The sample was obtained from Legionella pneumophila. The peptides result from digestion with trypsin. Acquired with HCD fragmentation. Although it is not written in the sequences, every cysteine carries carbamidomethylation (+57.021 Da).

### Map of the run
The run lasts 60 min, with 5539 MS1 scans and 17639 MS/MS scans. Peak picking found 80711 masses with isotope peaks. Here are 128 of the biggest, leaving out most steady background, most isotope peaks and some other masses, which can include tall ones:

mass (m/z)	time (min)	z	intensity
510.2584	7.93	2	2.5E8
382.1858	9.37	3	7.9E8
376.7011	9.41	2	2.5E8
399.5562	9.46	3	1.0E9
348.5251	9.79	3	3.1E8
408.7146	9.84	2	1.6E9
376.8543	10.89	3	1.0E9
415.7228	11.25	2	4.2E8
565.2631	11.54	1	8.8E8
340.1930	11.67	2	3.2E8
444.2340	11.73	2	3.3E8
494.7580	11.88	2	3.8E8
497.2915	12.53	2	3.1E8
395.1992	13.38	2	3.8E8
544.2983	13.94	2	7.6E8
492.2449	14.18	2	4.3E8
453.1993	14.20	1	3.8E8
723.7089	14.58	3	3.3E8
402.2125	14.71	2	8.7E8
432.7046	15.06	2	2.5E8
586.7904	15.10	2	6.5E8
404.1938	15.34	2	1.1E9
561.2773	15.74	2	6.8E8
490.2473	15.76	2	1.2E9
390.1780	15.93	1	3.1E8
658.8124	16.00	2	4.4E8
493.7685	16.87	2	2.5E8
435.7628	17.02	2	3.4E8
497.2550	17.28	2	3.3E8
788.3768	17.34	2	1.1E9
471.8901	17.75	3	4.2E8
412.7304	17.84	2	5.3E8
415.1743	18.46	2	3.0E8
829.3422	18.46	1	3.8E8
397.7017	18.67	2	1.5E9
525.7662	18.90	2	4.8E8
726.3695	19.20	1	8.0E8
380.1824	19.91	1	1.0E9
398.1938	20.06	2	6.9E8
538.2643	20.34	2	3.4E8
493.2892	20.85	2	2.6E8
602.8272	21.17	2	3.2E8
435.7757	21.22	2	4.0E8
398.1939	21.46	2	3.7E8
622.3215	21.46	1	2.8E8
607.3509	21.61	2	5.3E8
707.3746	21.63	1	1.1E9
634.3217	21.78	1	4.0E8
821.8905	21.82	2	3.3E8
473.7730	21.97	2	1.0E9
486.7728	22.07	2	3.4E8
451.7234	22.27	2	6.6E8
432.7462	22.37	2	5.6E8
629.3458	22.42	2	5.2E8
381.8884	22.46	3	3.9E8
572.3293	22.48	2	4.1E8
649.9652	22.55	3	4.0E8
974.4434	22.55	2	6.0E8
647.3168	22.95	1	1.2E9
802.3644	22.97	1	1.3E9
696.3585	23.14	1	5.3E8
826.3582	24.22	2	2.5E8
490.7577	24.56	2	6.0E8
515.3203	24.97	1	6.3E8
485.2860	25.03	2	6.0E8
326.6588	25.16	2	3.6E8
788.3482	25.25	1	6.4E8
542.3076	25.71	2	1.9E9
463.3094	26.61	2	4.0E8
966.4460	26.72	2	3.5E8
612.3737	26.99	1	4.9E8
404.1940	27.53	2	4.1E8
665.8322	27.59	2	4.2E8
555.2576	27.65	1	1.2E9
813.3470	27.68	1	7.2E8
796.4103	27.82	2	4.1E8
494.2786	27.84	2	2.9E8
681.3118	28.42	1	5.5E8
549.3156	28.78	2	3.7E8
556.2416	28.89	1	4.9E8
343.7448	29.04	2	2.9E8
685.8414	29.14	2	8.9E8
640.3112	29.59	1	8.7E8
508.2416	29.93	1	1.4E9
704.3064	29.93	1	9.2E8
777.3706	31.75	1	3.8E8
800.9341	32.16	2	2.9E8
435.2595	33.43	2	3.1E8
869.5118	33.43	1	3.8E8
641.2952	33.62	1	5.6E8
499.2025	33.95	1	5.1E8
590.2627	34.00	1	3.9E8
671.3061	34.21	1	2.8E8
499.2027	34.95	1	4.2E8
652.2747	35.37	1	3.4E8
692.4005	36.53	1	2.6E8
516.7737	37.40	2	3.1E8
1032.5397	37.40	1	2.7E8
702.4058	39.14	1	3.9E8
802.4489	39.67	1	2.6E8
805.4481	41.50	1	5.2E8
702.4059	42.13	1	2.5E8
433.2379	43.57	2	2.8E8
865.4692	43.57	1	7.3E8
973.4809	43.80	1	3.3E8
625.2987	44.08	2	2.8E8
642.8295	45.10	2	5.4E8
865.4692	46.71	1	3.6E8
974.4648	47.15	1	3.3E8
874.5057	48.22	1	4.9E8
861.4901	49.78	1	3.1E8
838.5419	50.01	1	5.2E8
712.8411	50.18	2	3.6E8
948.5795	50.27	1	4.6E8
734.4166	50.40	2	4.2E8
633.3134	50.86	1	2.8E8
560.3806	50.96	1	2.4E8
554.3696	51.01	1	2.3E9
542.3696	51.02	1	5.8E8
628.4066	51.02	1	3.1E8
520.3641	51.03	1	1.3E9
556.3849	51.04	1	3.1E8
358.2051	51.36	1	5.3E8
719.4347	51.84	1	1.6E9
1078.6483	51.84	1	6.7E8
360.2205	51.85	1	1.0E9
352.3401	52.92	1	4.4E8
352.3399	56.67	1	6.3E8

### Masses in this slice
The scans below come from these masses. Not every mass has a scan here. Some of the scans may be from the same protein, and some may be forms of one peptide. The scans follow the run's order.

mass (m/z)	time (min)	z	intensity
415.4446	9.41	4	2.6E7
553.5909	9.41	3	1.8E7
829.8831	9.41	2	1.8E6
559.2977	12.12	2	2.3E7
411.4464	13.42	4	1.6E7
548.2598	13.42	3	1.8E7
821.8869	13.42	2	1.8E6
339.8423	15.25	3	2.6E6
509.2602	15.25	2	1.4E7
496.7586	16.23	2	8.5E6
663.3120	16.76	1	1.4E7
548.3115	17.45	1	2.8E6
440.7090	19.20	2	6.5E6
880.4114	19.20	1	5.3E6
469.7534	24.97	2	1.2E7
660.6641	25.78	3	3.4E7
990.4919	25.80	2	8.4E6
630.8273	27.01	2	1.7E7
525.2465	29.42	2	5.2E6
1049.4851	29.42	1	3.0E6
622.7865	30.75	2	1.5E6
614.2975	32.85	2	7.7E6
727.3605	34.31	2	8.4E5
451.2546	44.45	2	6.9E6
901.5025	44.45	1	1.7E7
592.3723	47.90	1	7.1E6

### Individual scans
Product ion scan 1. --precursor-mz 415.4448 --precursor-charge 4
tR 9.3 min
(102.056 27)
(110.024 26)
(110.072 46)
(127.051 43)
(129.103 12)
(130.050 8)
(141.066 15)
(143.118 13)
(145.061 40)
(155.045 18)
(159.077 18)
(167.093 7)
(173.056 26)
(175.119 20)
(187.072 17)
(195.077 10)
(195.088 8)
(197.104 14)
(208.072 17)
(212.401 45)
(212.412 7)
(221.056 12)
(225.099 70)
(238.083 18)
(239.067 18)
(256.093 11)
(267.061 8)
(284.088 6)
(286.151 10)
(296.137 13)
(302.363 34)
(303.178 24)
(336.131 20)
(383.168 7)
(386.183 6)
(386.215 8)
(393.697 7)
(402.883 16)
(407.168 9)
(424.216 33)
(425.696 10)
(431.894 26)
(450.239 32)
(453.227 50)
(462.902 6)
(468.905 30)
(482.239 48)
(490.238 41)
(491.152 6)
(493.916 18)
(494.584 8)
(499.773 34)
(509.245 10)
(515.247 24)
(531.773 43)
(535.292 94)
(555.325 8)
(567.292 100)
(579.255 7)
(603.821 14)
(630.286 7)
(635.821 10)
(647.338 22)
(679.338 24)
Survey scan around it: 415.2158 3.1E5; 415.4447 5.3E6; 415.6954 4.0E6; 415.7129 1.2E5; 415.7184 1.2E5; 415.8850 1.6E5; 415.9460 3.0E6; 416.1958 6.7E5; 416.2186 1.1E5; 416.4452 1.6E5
Proposed peptide: DGESHAVIRDEM[+15.9949]QR [99%]
Source protein: Succinate dehydrogenase flavoprotein subunit (sdhA, Q5ZY43)
Peak assignments:
175.119,y1
303.178,y2
579.255,y4
425.696,y6(2+)
482.239,y7(2+)
531.773,y8(2+)
567.292,y9(2+)
635.821,y10(2+)
424.216,y10(3+)
679.338,y11(2+)
453.227,y11(3+)
515.247,y13(3+)
173.056,b2
286.151,y2-NH3
386.215,y3-CH4SO
630.286,y5-CH4SO
393.697,y6-CH4SO(2+)
450.239,y7-CH4SO(2+)
499.773,y8-CH4SO(2+)
535.292,y9-CH4SO(2+)
603.821,y10-CH4SO(2+)
647.338,y11-CH4SO(2+)
155.045,b2-H2O
284.088,b3-H2O
145.061,a2
296.137,internal SHA
102.056,imm(E)
110.072,imm(H)

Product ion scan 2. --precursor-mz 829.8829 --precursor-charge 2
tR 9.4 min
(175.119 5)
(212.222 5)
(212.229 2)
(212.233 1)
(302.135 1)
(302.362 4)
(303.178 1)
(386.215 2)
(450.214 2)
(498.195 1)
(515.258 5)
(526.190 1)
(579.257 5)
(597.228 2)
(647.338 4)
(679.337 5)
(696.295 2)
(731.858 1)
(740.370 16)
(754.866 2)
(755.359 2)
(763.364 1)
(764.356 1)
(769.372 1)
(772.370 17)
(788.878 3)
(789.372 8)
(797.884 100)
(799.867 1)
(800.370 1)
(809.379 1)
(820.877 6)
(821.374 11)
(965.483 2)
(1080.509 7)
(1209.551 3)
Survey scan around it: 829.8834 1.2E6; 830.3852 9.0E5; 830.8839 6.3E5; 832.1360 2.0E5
The same neutral mass as scan 1, at another charge and at about the same time. Shared peaks include scan 1's y1, y2, y4 and y11(2+).
Proposed peptide: DGESHAVIRDEM[+15.9949]QR [99%]
Source protein: Succinate dehydrogenase flavoprotein subunit (sdhA, Q5ZY43)
Peak assignments:
175.119,y1
303.178,y2
450.214,y3
579.257,y4
679.337,y11(2+)
772.370,y13(2+)
526.190,b5
597.228,b6
696.295,b7
809.379,b8
965.483,b9
1080.509,b10
1209.551,b11
386.215,y3-CH4SO
515.258,y4-CH4SO
647.338,y11-CH4SO(2+)
740.370,y13-CH4SO(2+)
763.364,y13-H2O(2+)
498.195,a5
797.884,parent-CH4SO(2+)
820.877,parent-H2O(2+)
821.374,parent-NH3(2+)

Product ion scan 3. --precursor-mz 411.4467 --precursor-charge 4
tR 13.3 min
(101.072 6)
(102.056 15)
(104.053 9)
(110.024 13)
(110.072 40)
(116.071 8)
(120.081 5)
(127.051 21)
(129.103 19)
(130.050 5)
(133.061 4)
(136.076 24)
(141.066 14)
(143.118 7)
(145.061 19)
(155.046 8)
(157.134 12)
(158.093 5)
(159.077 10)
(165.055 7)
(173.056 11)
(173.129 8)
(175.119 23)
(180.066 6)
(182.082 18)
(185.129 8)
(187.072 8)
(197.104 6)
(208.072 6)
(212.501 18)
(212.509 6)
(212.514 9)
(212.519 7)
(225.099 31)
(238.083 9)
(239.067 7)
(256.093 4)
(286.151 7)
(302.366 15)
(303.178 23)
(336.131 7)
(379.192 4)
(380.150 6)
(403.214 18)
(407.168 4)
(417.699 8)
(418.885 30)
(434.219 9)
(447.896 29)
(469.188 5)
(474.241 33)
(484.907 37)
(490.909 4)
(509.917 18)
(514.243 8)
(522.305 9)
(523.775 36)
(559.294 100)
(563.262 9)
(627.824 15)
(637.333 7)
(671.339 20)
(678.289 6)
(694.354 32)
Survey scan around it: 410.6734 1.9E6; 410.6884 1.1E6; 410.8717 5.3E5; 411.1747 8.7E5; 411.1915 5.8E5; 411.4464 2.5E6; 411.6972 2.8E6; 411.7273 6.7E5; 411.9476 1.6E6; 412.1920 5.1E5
Against scan 1, the neutral mass is about 15.99 Da lighter. The peaks in common include scan 1's b2, y1 and y2. Moved by the same mass, divided by the ion's charge: scan 1's y4 to 563.262, y6(2+) to 417.699, y7(2+) to 474.241, y8(2+) to 523.775, y9(2+) to 559.294.
Proposed peptide: DGESHAVIRDEMQR [99%]
Source protein: Succinate dehydrogenase flavoprotein subunit (sdhA, Q5ZY43)
Peak assignments:
175.119,y1
303.178,y2
434.219,y3
563.262,y4
678.289,y5
417.699,y6(2+)
474.241,y7(2+)
523.775,y8(2+)
559.294,y9(2+)
627.824,y10(2+)
418.885,y10(3+)
671.339,y11(2+)
447.896,y11(3+)
490.909,y12(3+)
509.917,y13(3+)
173.056,b2
158.093,y1-NH3
286.151,y2-NH3
155.046,b2-H2O
145.061,a2
159.077,internal GE-CO
187.072,internal GE
197.104,internal SH-CO
225.099,internal SH
101.072,imm(Q)
102.056,imm(E)
104.053,imm(M)
110.072,imm(H)

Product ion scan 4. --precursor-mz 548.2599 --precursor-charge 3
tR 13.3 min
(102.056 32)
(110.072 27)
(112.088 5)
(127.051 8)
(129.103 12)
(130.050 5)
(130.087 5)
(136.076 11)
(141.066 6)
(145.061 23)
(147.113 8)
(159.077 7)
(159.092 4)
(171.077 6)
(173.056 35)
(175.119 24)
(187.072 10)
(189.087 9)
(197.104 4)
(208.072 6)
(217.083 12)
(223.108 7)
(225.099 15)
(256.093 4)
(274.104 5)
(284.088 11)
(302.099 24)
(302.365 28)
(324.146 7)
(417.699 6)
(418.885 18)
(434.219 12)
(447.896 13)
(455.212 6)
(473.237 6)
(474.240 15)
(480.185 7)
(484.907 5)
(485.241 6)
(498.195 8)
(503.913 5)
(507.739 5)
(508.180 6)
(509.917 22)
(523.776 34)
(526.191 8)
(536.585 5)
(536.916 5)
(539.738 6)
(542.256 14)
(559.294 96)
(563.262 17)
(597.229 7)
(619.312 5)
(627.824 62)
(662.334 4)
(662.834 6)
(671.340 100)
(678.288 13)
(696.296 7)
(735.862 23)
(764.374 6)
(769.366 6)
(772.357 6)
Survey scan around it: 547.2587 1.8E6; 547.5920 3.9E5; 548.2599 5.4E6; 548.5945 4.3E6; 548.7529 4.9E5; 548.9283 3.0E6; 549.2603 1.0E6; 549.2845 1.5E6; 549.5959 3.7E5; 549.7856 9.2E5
The same neutral mass as scan 3, at another charge and at about the same time. The peaks in common include scan 3's y6(2+), y7(2+), y8(2+), y9(2+), y10(2+), y11(2+), y11(3+) and y13(3+).
Proposed peptide: DGESHAVIRDEMQR [99%]
Source protein: Succinate dehydrogenase flavoprotein subunit (sdhA, Q5ZY43)
Peak assignments:
175.119,y1
434.219,y3
563.262,y4
678.288,y5
417.699,y6(2+)
474.240,y7(2+)
523.776,y8(2+)
559.294,y9(2+)
627.824,y10(2+)
671.340,y11(2+)
447.896,y11(3+)
735.862,y12(2+)
764.374,y13(2+)
509.917,y13(3+)
173.056,b2
302.099,b3
526.191,b5
597.229,b6
696.296,b7
619.312,y10-NH3(2+)
662.334,y11-H2O(2+)
284.088,b3-H2O
508.180,b5-H2O
145.061,a2
274.104,a3
498.195,a5
542.256,parent-H2O(3+)
159.077,internal GE-CO
187.072,internal GE
189.087,internal ES-CO
197.104,internal SH-CO
217.083,internal ES
225.099,internal SH
102.056,imm(E)
110.072,imm(H)
112.088,imm(R-NH3)
662.834,y11-H2O(2+) iso1

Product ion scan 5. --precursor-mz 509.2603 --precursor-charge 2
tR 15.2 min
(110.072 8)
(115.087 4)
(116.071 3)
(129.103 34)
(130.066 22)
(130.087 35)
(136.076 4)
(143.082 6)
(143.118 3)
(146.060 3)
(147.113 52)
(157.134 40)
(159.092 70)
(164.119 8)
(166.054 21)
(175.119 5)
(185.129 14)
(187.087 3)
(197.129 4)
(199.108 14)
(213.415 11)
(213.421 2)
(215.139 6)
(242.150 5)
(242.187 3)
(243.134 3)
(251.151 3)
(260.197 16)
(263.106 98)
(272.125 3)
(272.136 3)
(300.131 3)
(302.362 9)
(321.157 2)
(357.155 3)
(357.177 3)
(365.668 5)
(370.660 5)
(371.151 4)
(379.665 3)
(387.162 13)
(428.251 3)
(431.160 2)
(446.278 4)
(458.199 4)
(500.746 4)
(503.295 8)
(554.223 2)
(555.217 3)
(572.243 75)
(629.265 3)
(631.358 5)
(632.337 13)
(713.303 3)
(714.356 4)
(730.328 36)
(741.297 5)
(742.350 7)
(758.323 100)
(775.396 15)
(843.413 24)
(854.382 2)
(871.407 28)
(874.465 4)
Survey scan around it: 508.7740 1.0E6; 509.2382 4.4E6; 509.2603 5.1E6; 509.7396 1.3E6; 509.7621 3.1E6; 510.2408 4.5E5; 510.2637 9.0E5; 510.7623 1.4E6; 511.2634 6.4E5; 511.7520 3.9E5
Proposed peptide: RDDANWIK [99%]
Source protein: Succinate dehydrogenase flavoprotein subunit (sdhA, Q5ZY43)
Peak assignments:
147.113,y1
260.197,y2
446.278,y3
631.358,y5
272.136,b2
387.162,b3
458.199,b4
572.243,b5
758.323,b6
379.665,b6(2+)
871.407,b7
129.103,y1-H2O
130.087,y1-NH3
242.187,y2-H2O
555.217,b5-NH3
741.297,b6-NH3
370.660,b6-H2O(2+)
371.151,b6-NH3(2+)
854.382,b7-NH3
730.328,a6
843.413,a7
500.746,parent-NH3(2+)
159.092,imm(W)

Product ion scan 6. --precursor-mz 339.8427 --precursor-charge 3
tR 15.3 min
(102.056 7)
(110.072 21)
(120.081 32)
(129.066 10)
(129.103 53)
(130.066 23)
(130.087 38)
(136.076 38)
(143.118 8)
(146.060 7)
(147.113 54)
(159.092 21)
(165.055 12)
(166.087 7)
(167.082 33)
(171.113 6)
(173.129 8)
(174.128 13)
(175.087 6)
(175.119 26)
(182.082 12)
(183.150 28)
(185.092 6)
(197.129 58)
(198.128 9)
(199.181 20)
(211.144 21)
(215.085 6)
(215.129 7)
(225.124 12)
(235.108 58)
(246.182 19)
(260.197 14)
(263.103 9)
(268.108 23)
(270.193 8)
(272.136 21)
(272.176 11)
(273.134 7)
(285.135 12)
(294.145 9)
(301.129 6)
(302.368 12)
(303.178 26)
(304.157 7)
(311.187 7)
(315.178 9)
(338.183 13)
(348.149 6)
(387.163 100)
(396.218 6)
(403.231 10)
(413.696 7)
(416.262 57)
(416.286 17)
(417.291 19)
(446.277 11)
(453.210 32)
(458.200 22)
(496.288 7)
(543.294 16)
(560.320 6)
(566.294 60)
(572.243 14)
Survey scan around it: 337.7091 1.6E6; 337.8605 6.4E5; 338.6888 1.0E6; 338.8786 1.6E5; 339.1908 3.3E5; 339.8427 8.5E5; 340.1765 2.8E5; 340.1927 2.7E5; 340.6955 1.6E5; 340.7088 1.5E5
The same neutral mass as scan 5, in a different charge state and at about the same time. Recurring here: scan 5's b2, b3, b4, b5, y1, y2 and y3.
Proposed peptide: RDDANWIK [99%]
Source protein: Succinate dehydrogenase flavoprotein subunit (sdhA, Q5ZY43)
Peak assignments:
147.113,y1
260.197,y2
446.277,y3
560.320,y4
272.136,b2
387.163,b3
458.200,b4
572.243,b5
129.103,y1-H2O
130.087,y1-NH3
215.129,y3-NH3(2+)
543.294,y4-NH3
159.092,imm(W)

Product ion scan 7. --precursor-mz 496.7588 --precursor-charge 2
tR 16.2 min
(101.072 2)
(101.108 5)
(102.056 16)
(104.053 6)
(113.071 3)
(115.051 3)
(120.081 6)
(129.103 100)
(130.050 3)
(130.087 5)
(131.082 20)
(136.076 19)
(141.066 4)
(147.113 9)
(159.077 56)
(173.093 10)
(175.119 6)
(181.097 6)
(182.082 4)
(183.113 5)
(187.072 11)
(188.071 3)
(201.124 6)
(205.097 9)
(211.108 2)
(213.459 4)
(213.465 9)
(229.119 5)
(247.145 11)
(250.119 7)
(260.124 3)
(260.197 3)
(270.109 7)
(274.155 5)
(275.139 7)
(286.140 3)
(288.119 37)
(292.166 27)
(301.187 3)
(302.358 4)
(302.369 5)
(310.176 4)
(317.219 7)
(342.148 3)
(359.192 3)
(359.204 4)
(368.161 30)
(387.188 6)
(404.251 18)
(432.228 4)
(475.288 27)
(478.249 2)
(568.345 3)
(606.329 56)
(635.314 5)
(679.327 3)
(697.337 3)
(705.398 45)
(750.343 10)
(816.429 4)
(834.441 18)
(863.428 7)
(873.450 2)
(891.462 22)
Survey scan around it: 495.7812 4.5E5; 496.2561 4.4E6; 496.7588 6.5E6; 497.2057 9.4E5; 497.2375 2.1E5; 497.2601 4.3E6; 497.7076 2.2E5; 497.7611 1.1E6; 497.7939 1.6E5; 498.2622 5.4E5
Proposed peptide: TGEVMASGLK [99%]
Source protein: Succinate dehydrogenase flavoprotein subunit (sdhA, Q5ZY43)
Peak assignments:
147.113,y1
260.197,y2
317.219,y3
404.251,y4
475.288,y5
606.329,y6
705.398,y7
834.441,y8
891.462,y9
159.077,b2
288.119,b3
387.188,b4
129.103,y1-H2O
130.087,y1-NH3
816.429,y8-H2O
873.450,y9-H2O
141.066,b2-H2O
270.109,b3-H2O
131.082,a2
260.124,a3
359.192,a4
187.072,internal GE
201.124,internal EV-CO
211.108,internal EV-H2O
229.119,internal EV
286.140,internal GEV
101.108,imm(K)
102.056,imm(E)
104.053,imm(M)

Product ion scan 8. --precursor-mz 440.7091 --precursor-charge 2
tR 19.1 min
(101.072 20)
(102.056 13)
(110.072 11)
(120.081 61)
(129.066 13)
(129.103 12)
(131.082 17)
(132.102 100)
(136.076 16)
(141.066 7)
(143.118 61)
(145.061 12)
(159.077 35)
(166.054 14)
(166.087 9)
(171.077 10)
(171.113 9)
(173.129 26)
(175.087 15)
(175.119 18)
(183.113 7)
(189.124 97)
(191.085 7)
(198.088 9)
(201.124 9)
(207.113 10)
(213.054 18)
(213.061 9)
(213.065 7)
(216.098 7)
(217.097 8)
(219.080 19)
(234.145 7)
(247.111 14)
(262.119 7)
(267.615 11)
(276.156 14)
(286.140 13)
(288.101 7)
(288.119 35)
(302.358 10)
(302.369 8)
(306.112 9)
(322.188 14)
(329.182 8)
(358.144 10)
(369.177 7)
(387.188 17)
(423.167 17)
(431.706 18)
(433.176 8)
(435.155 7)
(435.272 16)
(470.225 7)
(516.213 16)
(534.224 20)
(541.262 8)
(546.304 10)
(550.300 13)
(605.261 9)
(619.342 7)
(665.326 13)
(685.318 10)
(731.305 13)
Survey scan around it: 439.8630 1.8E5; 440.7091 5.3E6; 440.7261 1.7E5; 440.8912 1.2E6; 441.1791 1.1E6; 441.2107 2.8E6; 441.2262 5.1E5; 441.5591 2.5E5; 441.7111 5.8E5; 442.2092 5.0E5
Compared with scan 7, this peptide measures about 112.10 Da lighter. The peaks in common include that scan's b2, b3 and b4.
Proposed peptide: TGEVM[+15.9949]ASGL [99%]
Source protein: Succinate dehydrogenase flavoprotein subunit (sdhA, Q5ZY43)
Peak assignments:
132.102,y1
189.124,y2
276.156,y3
159.077,b2
288.119,b3
387.188,b4
534.224,b5
605.261,b6
171.113,y2-H2O
329.182,y4-H2O
141.066,b2-H2O
369.177,b4-H2O
470.225,b5-CH4SO
516.213,b5-H2O
541.262,b6-CH4SO
685.318,b8-CH4SO
731.305,b8-H2O
131.082,a2
431.706,parent-H2O(2+)
198.088,internal ASG-H2O
216.098,internal ASG
286.140,internal GEV
288.101,internal M[+15.9949]AS-H2O
306.112,internal M[+15.9949]AS
433.176,internal GEVM[+15.9949]
102.056,imm(E)

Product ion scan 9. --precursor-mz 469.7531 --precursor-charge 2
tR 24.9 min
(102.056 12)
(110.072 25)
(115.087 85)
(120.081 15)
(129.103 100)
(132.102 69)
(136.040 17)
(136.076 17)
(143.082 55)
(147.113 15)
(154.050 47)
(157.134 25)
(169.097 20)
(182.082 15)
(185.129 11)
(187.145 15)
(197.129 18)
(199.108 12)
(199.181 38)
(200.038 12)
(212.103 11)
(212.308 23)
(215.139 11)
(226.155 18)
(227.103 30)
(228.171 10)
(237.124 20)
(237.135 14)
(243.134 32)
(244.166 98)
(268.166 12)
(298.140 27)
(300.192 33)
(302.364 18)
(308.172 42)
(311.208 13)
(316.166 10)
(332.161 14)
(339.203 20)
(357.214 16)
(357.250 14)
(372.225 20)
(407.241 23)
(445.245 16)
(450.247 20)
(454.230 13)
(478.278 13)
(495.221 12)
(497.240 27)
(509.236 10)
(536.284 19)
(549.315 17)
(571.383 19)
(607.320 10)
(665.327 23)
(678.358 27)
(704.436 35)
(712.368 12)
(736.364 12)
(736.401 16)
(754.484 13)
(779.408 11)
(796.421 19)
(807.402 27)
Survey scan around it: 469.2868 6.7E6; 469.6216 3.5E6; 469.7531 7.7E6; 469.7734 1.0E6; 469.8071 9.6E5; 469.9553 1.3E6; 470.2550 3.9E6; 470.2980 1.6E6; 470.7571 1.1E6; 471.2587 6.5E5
Proposed peptide: AAGIHVEEL [98%]
Source protein: Succinate dehydrogenase flavoprotein subunit (sdhA, Q5ZY43)
Peak assignments:
132.102,y1
796.421,y7
143.082,b2
450.247,b5
549.315,b6
678.358,b7
807.402,b8
243.134,y2-H2O
115.087,a2
779.408,a8
308.172,internal GIH
407.241,internal GIHV
495.221,internal HVEE
102.056,imm(E)
110.072,imm(H)

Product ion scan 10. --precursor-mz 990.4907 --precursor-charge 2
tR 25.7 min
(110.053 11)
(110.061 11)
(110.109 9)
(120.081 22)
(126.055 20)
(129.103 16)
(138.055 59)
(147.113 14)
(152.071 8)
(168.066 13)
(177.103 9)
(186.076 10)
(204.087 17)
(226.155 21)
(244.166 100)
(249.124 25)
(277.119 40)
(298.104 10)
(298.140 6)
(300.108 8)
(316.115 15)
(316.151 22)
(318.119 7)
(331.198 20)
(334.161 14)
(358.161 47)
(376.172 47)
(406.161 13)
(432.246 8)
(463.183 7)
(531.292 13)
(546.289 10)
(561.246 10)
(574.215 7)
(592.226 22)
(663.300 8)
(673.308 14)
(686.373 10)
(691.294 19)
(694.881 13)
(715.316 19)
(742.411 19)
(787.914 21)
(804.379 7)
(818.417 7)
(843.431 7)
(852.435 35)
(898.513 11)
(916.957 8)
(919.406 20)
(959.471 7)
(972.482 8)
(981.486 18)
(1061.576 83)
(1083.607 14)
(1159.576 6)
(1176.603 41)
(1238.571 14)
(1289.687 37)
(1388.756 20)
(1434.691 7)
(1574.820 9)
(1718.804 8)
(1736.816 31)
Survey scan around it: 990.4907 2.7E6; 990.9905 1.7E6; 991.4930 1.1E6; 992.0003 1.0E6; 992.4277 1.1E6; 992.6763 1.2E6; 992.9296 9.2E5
Proposed peptide: FEEGEVIDYRPVNTSPK [99%]
Source protein: Succinate dehydrogenase flavoprotein subunit (sdhA, Q5ZY43)
Peak assignments:
147.113,y1
244.166,y2
331.198,y3
432.246,y4
546.289,y5
742.411,y7
898.513,y8
1061.576,y9
531.292,y9(2+)
1176.603,y10
1289.687,y11
1388.756,y12
694.881,y12(2+)
1574.820,y14
787.914,y14(2+)
852.435,y15(2+)
916.957,y16(2+)
277.119,b2
406.161,b3
463.183,b4
592.226,b5
691.294,b6
804.379,b7
919.406,b8
1238.571,b10
1434.691,b12
1736.816,b15
129.103,y1-H2O
226.155,y2-H2O
1159.576,y10-NH3
686.373,y12-NH3(2+)
843.431,y15-H2O(2+)
574.215,b5-H2O
1718.804,b15-H2O
249.124,a2
663.300,a6
981.486,parent-H2O(2+)
298.104,internal EEG-H2O
316.115,internal EEG
120.081,imm(F)

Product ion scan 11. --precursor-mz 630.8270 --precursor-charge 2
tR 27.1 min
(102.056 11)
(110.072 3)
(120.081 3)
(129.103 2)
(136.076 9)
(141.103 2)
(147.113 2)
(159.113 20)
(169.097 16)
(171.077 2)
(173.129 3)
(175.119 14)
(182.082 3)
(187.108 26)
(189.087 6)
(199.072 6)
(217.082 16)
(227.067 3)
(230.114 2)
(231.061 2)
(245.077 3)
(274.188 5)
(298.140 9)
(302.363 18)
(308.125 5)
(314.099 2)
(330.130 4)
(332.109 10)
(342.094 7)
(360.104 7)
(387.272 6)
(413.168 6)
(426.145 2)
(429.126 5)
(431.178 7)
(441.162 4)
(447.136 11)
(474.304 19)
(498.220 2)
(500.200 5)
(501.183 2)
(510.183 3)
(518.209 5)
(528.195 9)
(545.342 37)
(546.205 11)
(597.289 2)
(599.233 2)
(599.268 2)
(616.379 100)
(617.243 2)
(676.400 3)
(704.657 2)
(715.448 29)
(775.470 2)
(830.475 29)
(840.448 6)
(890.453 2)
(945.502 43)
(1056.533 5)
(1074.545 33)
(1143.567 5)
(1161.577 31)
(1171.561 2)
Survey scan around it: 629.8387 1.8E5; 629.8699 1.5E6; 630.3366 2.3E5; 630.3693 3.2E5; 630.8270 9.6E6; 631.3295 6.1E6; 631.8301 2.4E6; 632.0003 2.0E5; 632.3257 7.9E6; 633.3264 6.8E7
Proposed peptide: VSEDDVAASLVR [99%]
Source protein: Succinate dehydrogenase flavoprotein subunit (sdhA, Q5ZY43)
Peak assignments:
175.119,y1
274.188,y2
387.272,y3
474.304,y4
545.342,y5
616.379,y6
715.448,y7
830.475,y8
945.502,y9
1074.545,y10
1161.577,y11
187.108,b2
431.178,b4
546.205,b5
1056.533,y10-H2O
1143.567,y11-H2O
169.097,b2-H2O
298.140,b3-H2O
413.168,b4-H2O
528.195,b5-H2O
159.113,a2
518.209,a5
189.087,internal SE-CO
199.072,internal SE-H2O
217.082,internal SE
227.067,internal ED-H2O
230.114,internal AAS
231.061,internal DD
245.077,internal ED
314.099,internal SED-H2O
330.130,internal DDV
332.109,internal SED
342.094,internal EDD-H2O
360.104,internal EDD
447.136,internal SEDD
102.056,imm(E)

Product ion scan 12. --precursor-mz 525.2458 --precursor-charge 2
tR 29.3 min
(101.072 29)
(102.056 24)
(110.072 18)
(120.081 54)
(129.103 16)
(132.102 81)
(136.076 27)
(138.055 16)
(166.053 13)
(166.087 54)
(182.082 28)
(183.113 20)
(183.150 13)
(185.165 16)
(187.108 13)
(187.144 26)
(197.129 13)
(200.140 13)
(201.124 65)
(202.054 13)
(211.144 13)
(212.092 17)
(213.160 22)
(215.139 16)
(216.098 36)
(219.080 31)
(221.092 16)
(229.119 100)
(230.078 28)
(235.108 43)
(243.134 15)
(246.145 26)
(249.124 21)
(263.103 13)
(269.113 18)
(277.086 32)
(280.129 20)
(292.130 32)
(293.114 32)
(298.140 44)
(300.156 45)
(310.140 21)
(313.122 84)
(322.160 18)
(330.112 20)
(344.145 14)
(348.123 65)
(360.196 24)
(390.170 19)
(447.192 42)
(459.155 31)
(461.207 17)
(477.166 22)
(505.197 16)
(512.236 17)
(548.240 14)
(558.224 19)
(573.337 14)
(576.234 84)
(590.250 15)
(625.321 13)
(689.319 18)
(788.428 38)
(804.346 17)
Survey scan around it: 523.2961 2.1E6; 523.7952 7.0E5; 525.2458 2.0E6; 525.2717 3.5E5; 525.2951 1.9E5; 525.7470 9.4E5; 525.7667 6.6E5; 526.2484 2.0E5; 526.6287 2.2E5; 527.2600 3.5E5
Proposed peptide: VEAM[+15.9949]ELDNL [99%]
Source protein: Succinate dehydrogenase flavoprotein subunit (sdhA, Q5ZY43)
Peak assignments:
132.102,y1
246.145,y2
229.119,b2
300.156,b3
447.192,b4
576.234,b5
689.319,b6
804.346,b7
344.145,y3-NH3
512.236,b5-CH4SO
558.224,b5-H2O
625.321,b6-CH4SO
201.124,a2
548.240,a5
330.112,internal EAM[+15.9949]-H2O
348.123,internal EAM[+15.9949]
390.170,internal M[+15.9949]EL
461.207,internal AM[+15.9949]EL
477.166,internal EAM[+15.9949]E
505.197,internal M[+15.9949]ELD
102.056,imm(E)

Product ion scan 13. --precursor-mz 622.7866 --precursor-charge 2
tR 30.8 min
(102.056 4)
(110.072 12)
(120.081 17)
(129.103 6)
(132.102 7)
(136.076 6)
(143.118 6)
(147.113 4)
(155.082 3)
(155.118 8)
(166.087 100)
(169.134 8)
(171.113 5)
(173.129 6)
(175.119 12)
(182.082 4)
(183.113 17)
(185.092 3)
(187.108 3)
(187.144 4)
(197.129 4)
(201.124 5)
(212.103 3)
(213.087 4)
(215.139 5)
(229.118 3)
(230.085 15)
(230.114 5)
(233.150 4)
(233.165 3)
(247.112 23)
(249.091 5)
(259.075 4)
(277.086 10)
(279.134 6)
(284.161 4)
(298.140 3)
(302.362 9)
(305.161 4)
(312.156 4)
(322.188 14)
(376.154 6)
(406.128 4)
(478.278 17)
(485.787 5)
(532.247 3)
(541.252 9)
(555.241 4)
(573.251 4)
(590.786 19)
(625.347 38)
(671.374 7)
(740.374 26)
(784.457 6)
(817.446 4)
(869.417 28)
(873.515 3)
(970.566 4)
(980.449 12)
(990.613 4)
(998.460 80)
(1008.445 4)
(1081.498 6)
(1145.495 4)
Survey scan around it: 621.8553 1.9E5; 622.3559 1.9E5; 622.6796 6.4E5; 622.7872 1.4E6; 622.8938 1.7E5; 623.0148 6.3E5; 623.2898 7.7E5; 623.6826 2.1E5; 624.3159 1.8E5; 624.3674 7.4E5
Proposed peptide: VM[+15.9949]Q[+0.9840]EDFGVFR [99%]
Source protein: Succinate dehydrogenase flavoprotein subunit (sdhA, Q5ZY43)
Peak assignments:
175.119,y1
322.188,y2
478.278,y4
625.347,y5
740.374,y6
869.417,y7
998.460,y8
1145.495,y9
573.251,y9(2+)
247.112,b2
376.154,b3
305.161,y2-NH3
980.449,y8-H2O
1081.498,y9-CH4SO
541.252,y9-CH4SO(2+)
183.113,b2-CH4SO
312.156,b3-CH4SO
590.786,parent-CH4SO(2+)
249.091,internal M[+15.9949]Q[+0.9840]-CO
277.086,internal M[+15.9949]Q[+0.9840]
406.128,internal M[+15.9949]Q[+0.9840]E
102.056,imm(E)
120.081,imm(F)

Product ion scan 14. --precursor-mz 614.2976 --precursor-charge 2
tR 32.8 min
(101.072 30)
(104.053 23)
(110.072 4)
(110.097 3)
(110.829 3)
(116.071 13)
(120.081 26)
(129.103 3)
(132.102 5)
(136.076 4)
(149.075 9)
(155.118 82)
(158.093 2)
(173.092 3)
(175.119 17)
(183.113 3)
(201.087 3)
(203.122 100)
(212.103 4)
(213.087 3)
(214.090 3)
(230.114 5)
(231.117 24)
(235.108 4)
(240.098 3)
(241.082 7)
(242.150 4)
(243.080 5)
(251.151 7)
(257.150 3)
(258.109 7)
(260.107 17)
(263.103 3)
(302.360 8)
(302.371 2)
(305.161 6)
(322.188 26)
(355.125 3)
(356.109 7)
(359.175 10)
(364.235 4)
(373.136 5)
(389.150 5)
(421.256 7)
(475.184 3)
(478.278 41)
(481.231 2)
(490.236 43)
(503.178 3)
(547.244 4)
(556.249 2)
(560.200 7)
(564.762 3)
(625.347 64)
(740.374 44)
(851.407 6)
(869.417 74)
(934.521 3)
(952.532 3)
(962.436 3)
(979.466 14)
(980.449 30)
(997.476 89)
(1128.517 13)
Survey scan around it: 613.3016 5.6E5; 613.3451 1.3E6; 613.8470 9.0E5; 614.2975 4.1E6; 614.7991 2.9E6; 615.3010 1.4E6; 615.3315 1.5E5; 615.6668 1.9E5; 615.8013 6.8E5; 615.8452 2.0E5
Relative to scan 13, the neutral mass is about 16.98 Da lighter. Shared peaks include that scan's y1, y2, y4, y5, y6 and y7. Moved by the same mass, divided by the ion's charge: scan 13's b3 to 359.175, y9 to 1128.517, y9(2+) to 564.762.
Proposed peptide: VMQEDFGVFR [99%]
Source protein: Succinate dehydrogenase flavoprotein subunit (sdhA, Q5ZY43)
Peak assignments:
175.119,y1
322.188,y2
421.256,y3
478.278,y4
625.347,y5
740.374,y6
869.417,y7
997.476,y8
1128.517,y9
564.762,y9(2+)
231.117,b2
359.175,b3
158.093,y1-NH3
305.161,y2-NH3
851.407,y7-H2O
979.466,y8-H2O
980.449,y8-NH3
490.236,y8-H2O(2+)
556.249,y9-NH3(2+)
203.122,a2
230.114,internal QE-CO
235.108,internal DF-CO
240.098,internal QE-H2O
258.109,internal QE
260.107,internal MQ
263.103,internal DF
355.125,internal QED-H2O
373.136,internal QED
389.150,internal MQE
101.072,imm(Q)
104.053,imm(M)
120.081,imm(F)

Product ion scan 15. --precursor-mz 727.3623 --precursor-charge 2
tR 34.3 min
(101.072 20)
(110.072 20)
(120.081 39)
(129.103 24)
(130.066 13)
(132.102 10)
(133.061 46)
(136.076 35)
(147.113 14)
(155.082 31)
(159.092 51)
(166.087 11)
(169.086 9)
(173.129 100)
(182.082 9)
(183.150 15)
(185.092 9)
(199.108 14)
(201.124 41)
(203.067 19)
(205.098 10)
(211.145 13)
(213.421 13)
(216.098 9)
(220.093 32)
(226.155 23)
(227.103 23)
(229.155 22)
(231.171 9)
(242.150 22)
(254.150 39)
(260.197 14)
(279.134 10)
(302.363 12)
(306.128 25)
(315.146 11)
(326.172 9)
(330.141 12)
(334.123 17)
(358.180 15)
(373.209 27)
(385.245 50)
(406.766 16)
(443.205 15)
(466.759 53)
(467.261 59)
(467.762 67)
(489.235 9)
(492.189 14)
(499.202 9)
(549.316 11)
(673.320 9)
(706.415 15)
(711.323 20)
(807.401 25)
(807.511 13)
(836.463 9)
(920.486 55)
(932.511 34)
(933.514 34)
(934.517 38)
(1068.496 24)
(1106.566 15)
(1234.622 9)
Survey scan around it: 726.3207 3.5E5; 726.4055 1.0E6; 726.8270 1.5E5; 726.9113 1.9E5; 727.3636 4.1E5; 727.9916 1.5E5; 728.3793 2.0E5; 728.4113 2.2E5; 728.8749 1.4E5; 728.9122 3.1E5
Proposed peptide: AAGIHVEELWQSN [99%]
Source protein: Succinate dehydrogenase flavoprotein subunit (sdhA, Q5ZY43)
Peak assignments:
133.061,y1
220.093,y2
549.316,b6
807.401,b8
920.486,b9
1106.566,b10
1234.622,b11
203.067,y2-NH3
330.141,y3-H2O
101.072,imm(Q)
110.072,imm(H)
159.092,imm(W)

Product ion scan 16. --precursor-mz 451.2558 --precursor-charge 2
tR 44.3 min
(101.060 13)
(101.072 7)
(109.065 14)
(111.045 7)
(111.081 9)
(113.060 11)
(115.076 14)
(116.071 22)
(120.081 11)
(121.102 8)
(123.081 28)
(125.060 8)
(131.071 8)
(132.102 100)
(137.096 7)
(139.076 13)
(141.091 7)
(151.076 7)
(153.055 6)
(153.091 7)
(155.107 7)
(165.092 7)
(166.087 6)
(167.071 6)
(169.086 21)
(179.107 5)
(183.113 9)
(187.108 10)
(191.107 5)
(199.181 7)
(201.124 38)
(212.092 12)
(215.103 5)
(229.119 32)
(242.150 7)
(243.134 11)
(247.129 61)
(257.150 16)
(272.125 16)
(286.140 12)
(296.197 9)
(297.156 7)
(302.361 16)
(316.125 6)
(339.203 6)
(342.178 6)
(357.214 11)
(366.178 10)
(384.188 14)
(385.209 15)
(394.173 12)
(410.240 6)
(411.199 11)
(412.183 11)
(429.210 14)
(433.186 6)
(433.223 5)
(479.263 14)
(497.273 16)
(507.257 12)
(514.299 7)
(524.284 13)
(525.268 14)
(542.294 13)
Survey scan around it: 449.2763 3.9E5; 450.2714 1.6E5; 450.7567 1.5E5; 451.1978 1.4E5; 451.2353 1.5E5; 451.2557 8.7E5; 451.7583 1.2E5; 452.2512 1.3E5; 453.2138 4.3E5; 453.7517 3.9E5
Proposed peptide: LGGNSLLDL [99%]
Source protein: Succinate dehydrogenase flavoprotein subunit (sdhA, Q5ZY43)
Peak assignments:
132.102,y1
247.129,y2
342.178,b4
429.210,b5
542.294,b6
229.119,y2-H2O
411.199,b5-H2O
412.183,b5-NH3
524.284,b6-H2O
525.268,b6-NH3
514.299,a6
316.125,internal GGNS

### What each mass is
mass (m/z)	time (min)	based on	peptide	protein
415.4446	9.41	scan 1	DGESHAVIRDEM[+15.9949]QR	sdhA
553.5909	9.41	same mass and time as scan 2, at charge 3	DGESHAVIRDEM[+15.9949]QR	sdhA
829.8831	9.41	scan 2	DGESHAVIRDEM[+15.9949]QR	sdhA
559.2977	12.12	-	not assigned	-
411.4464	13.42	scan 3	DGESHAVIRDEMQR	sdhA
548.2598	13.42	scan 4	DGESHAVIRDEMQR	sdhA
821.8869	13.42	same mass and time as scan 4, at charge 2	DGESHAVIRDEMQR	sdhA
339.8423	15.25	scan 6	RDDANWIK	sdhA
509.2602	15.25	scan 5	RDDANWIK	sdhA
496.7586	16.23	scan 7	TGEVMASGLK	sdhA
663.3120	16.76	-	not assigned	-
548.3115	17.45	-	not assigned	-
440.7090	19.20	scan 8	TGEVM[+15.9949]ASGL	sdhA
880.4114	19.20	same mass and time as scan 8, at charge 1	TGEVM[+15.9949]ASGL	sdhA
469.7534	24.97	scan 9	AAGIHVEEL	sdhA
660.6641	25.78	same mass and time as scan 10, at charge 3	FEEGEVIDYRPVNTSPK	sdhA
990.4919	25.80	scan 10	FEEGEVIDYRPVNTSPK	sdhA
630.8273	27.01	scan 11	VSEDDVAASLVR	sdhA
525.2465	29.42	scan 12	VEAM[+15.9949]ELDNL	sdhA
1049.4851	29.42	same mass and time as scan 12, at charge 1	VEAM[+15.9949]ELDNL	sdhA
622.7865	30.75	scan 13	VM[+15.9949]Q[+0.9840]EDFGVFR	sdhA
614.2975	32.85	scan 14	VMQEDFGVFR	sdhA
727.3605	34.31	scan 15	AAGIHVEELWQSN	sdhA
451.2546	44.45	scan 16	LGGNSLLDL	sdhA
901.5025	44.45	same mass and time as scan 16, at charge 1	LGGNSLLDL	sdhA
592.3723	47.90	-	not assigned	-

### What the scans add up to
- Scans 1, 2, 3, 4, 5, 6, 7, 8, 9, 10, 11, 12, 13, 14, 15 and 16: 11 peptides of Succinate dehydrogenase flavoprotein subunit (sdhA, Q5ZY43). These scans cover residues 399-407, 413-425, 433-444, 453-486, 512-520, 549-556 and 561-577 of its 589 residues.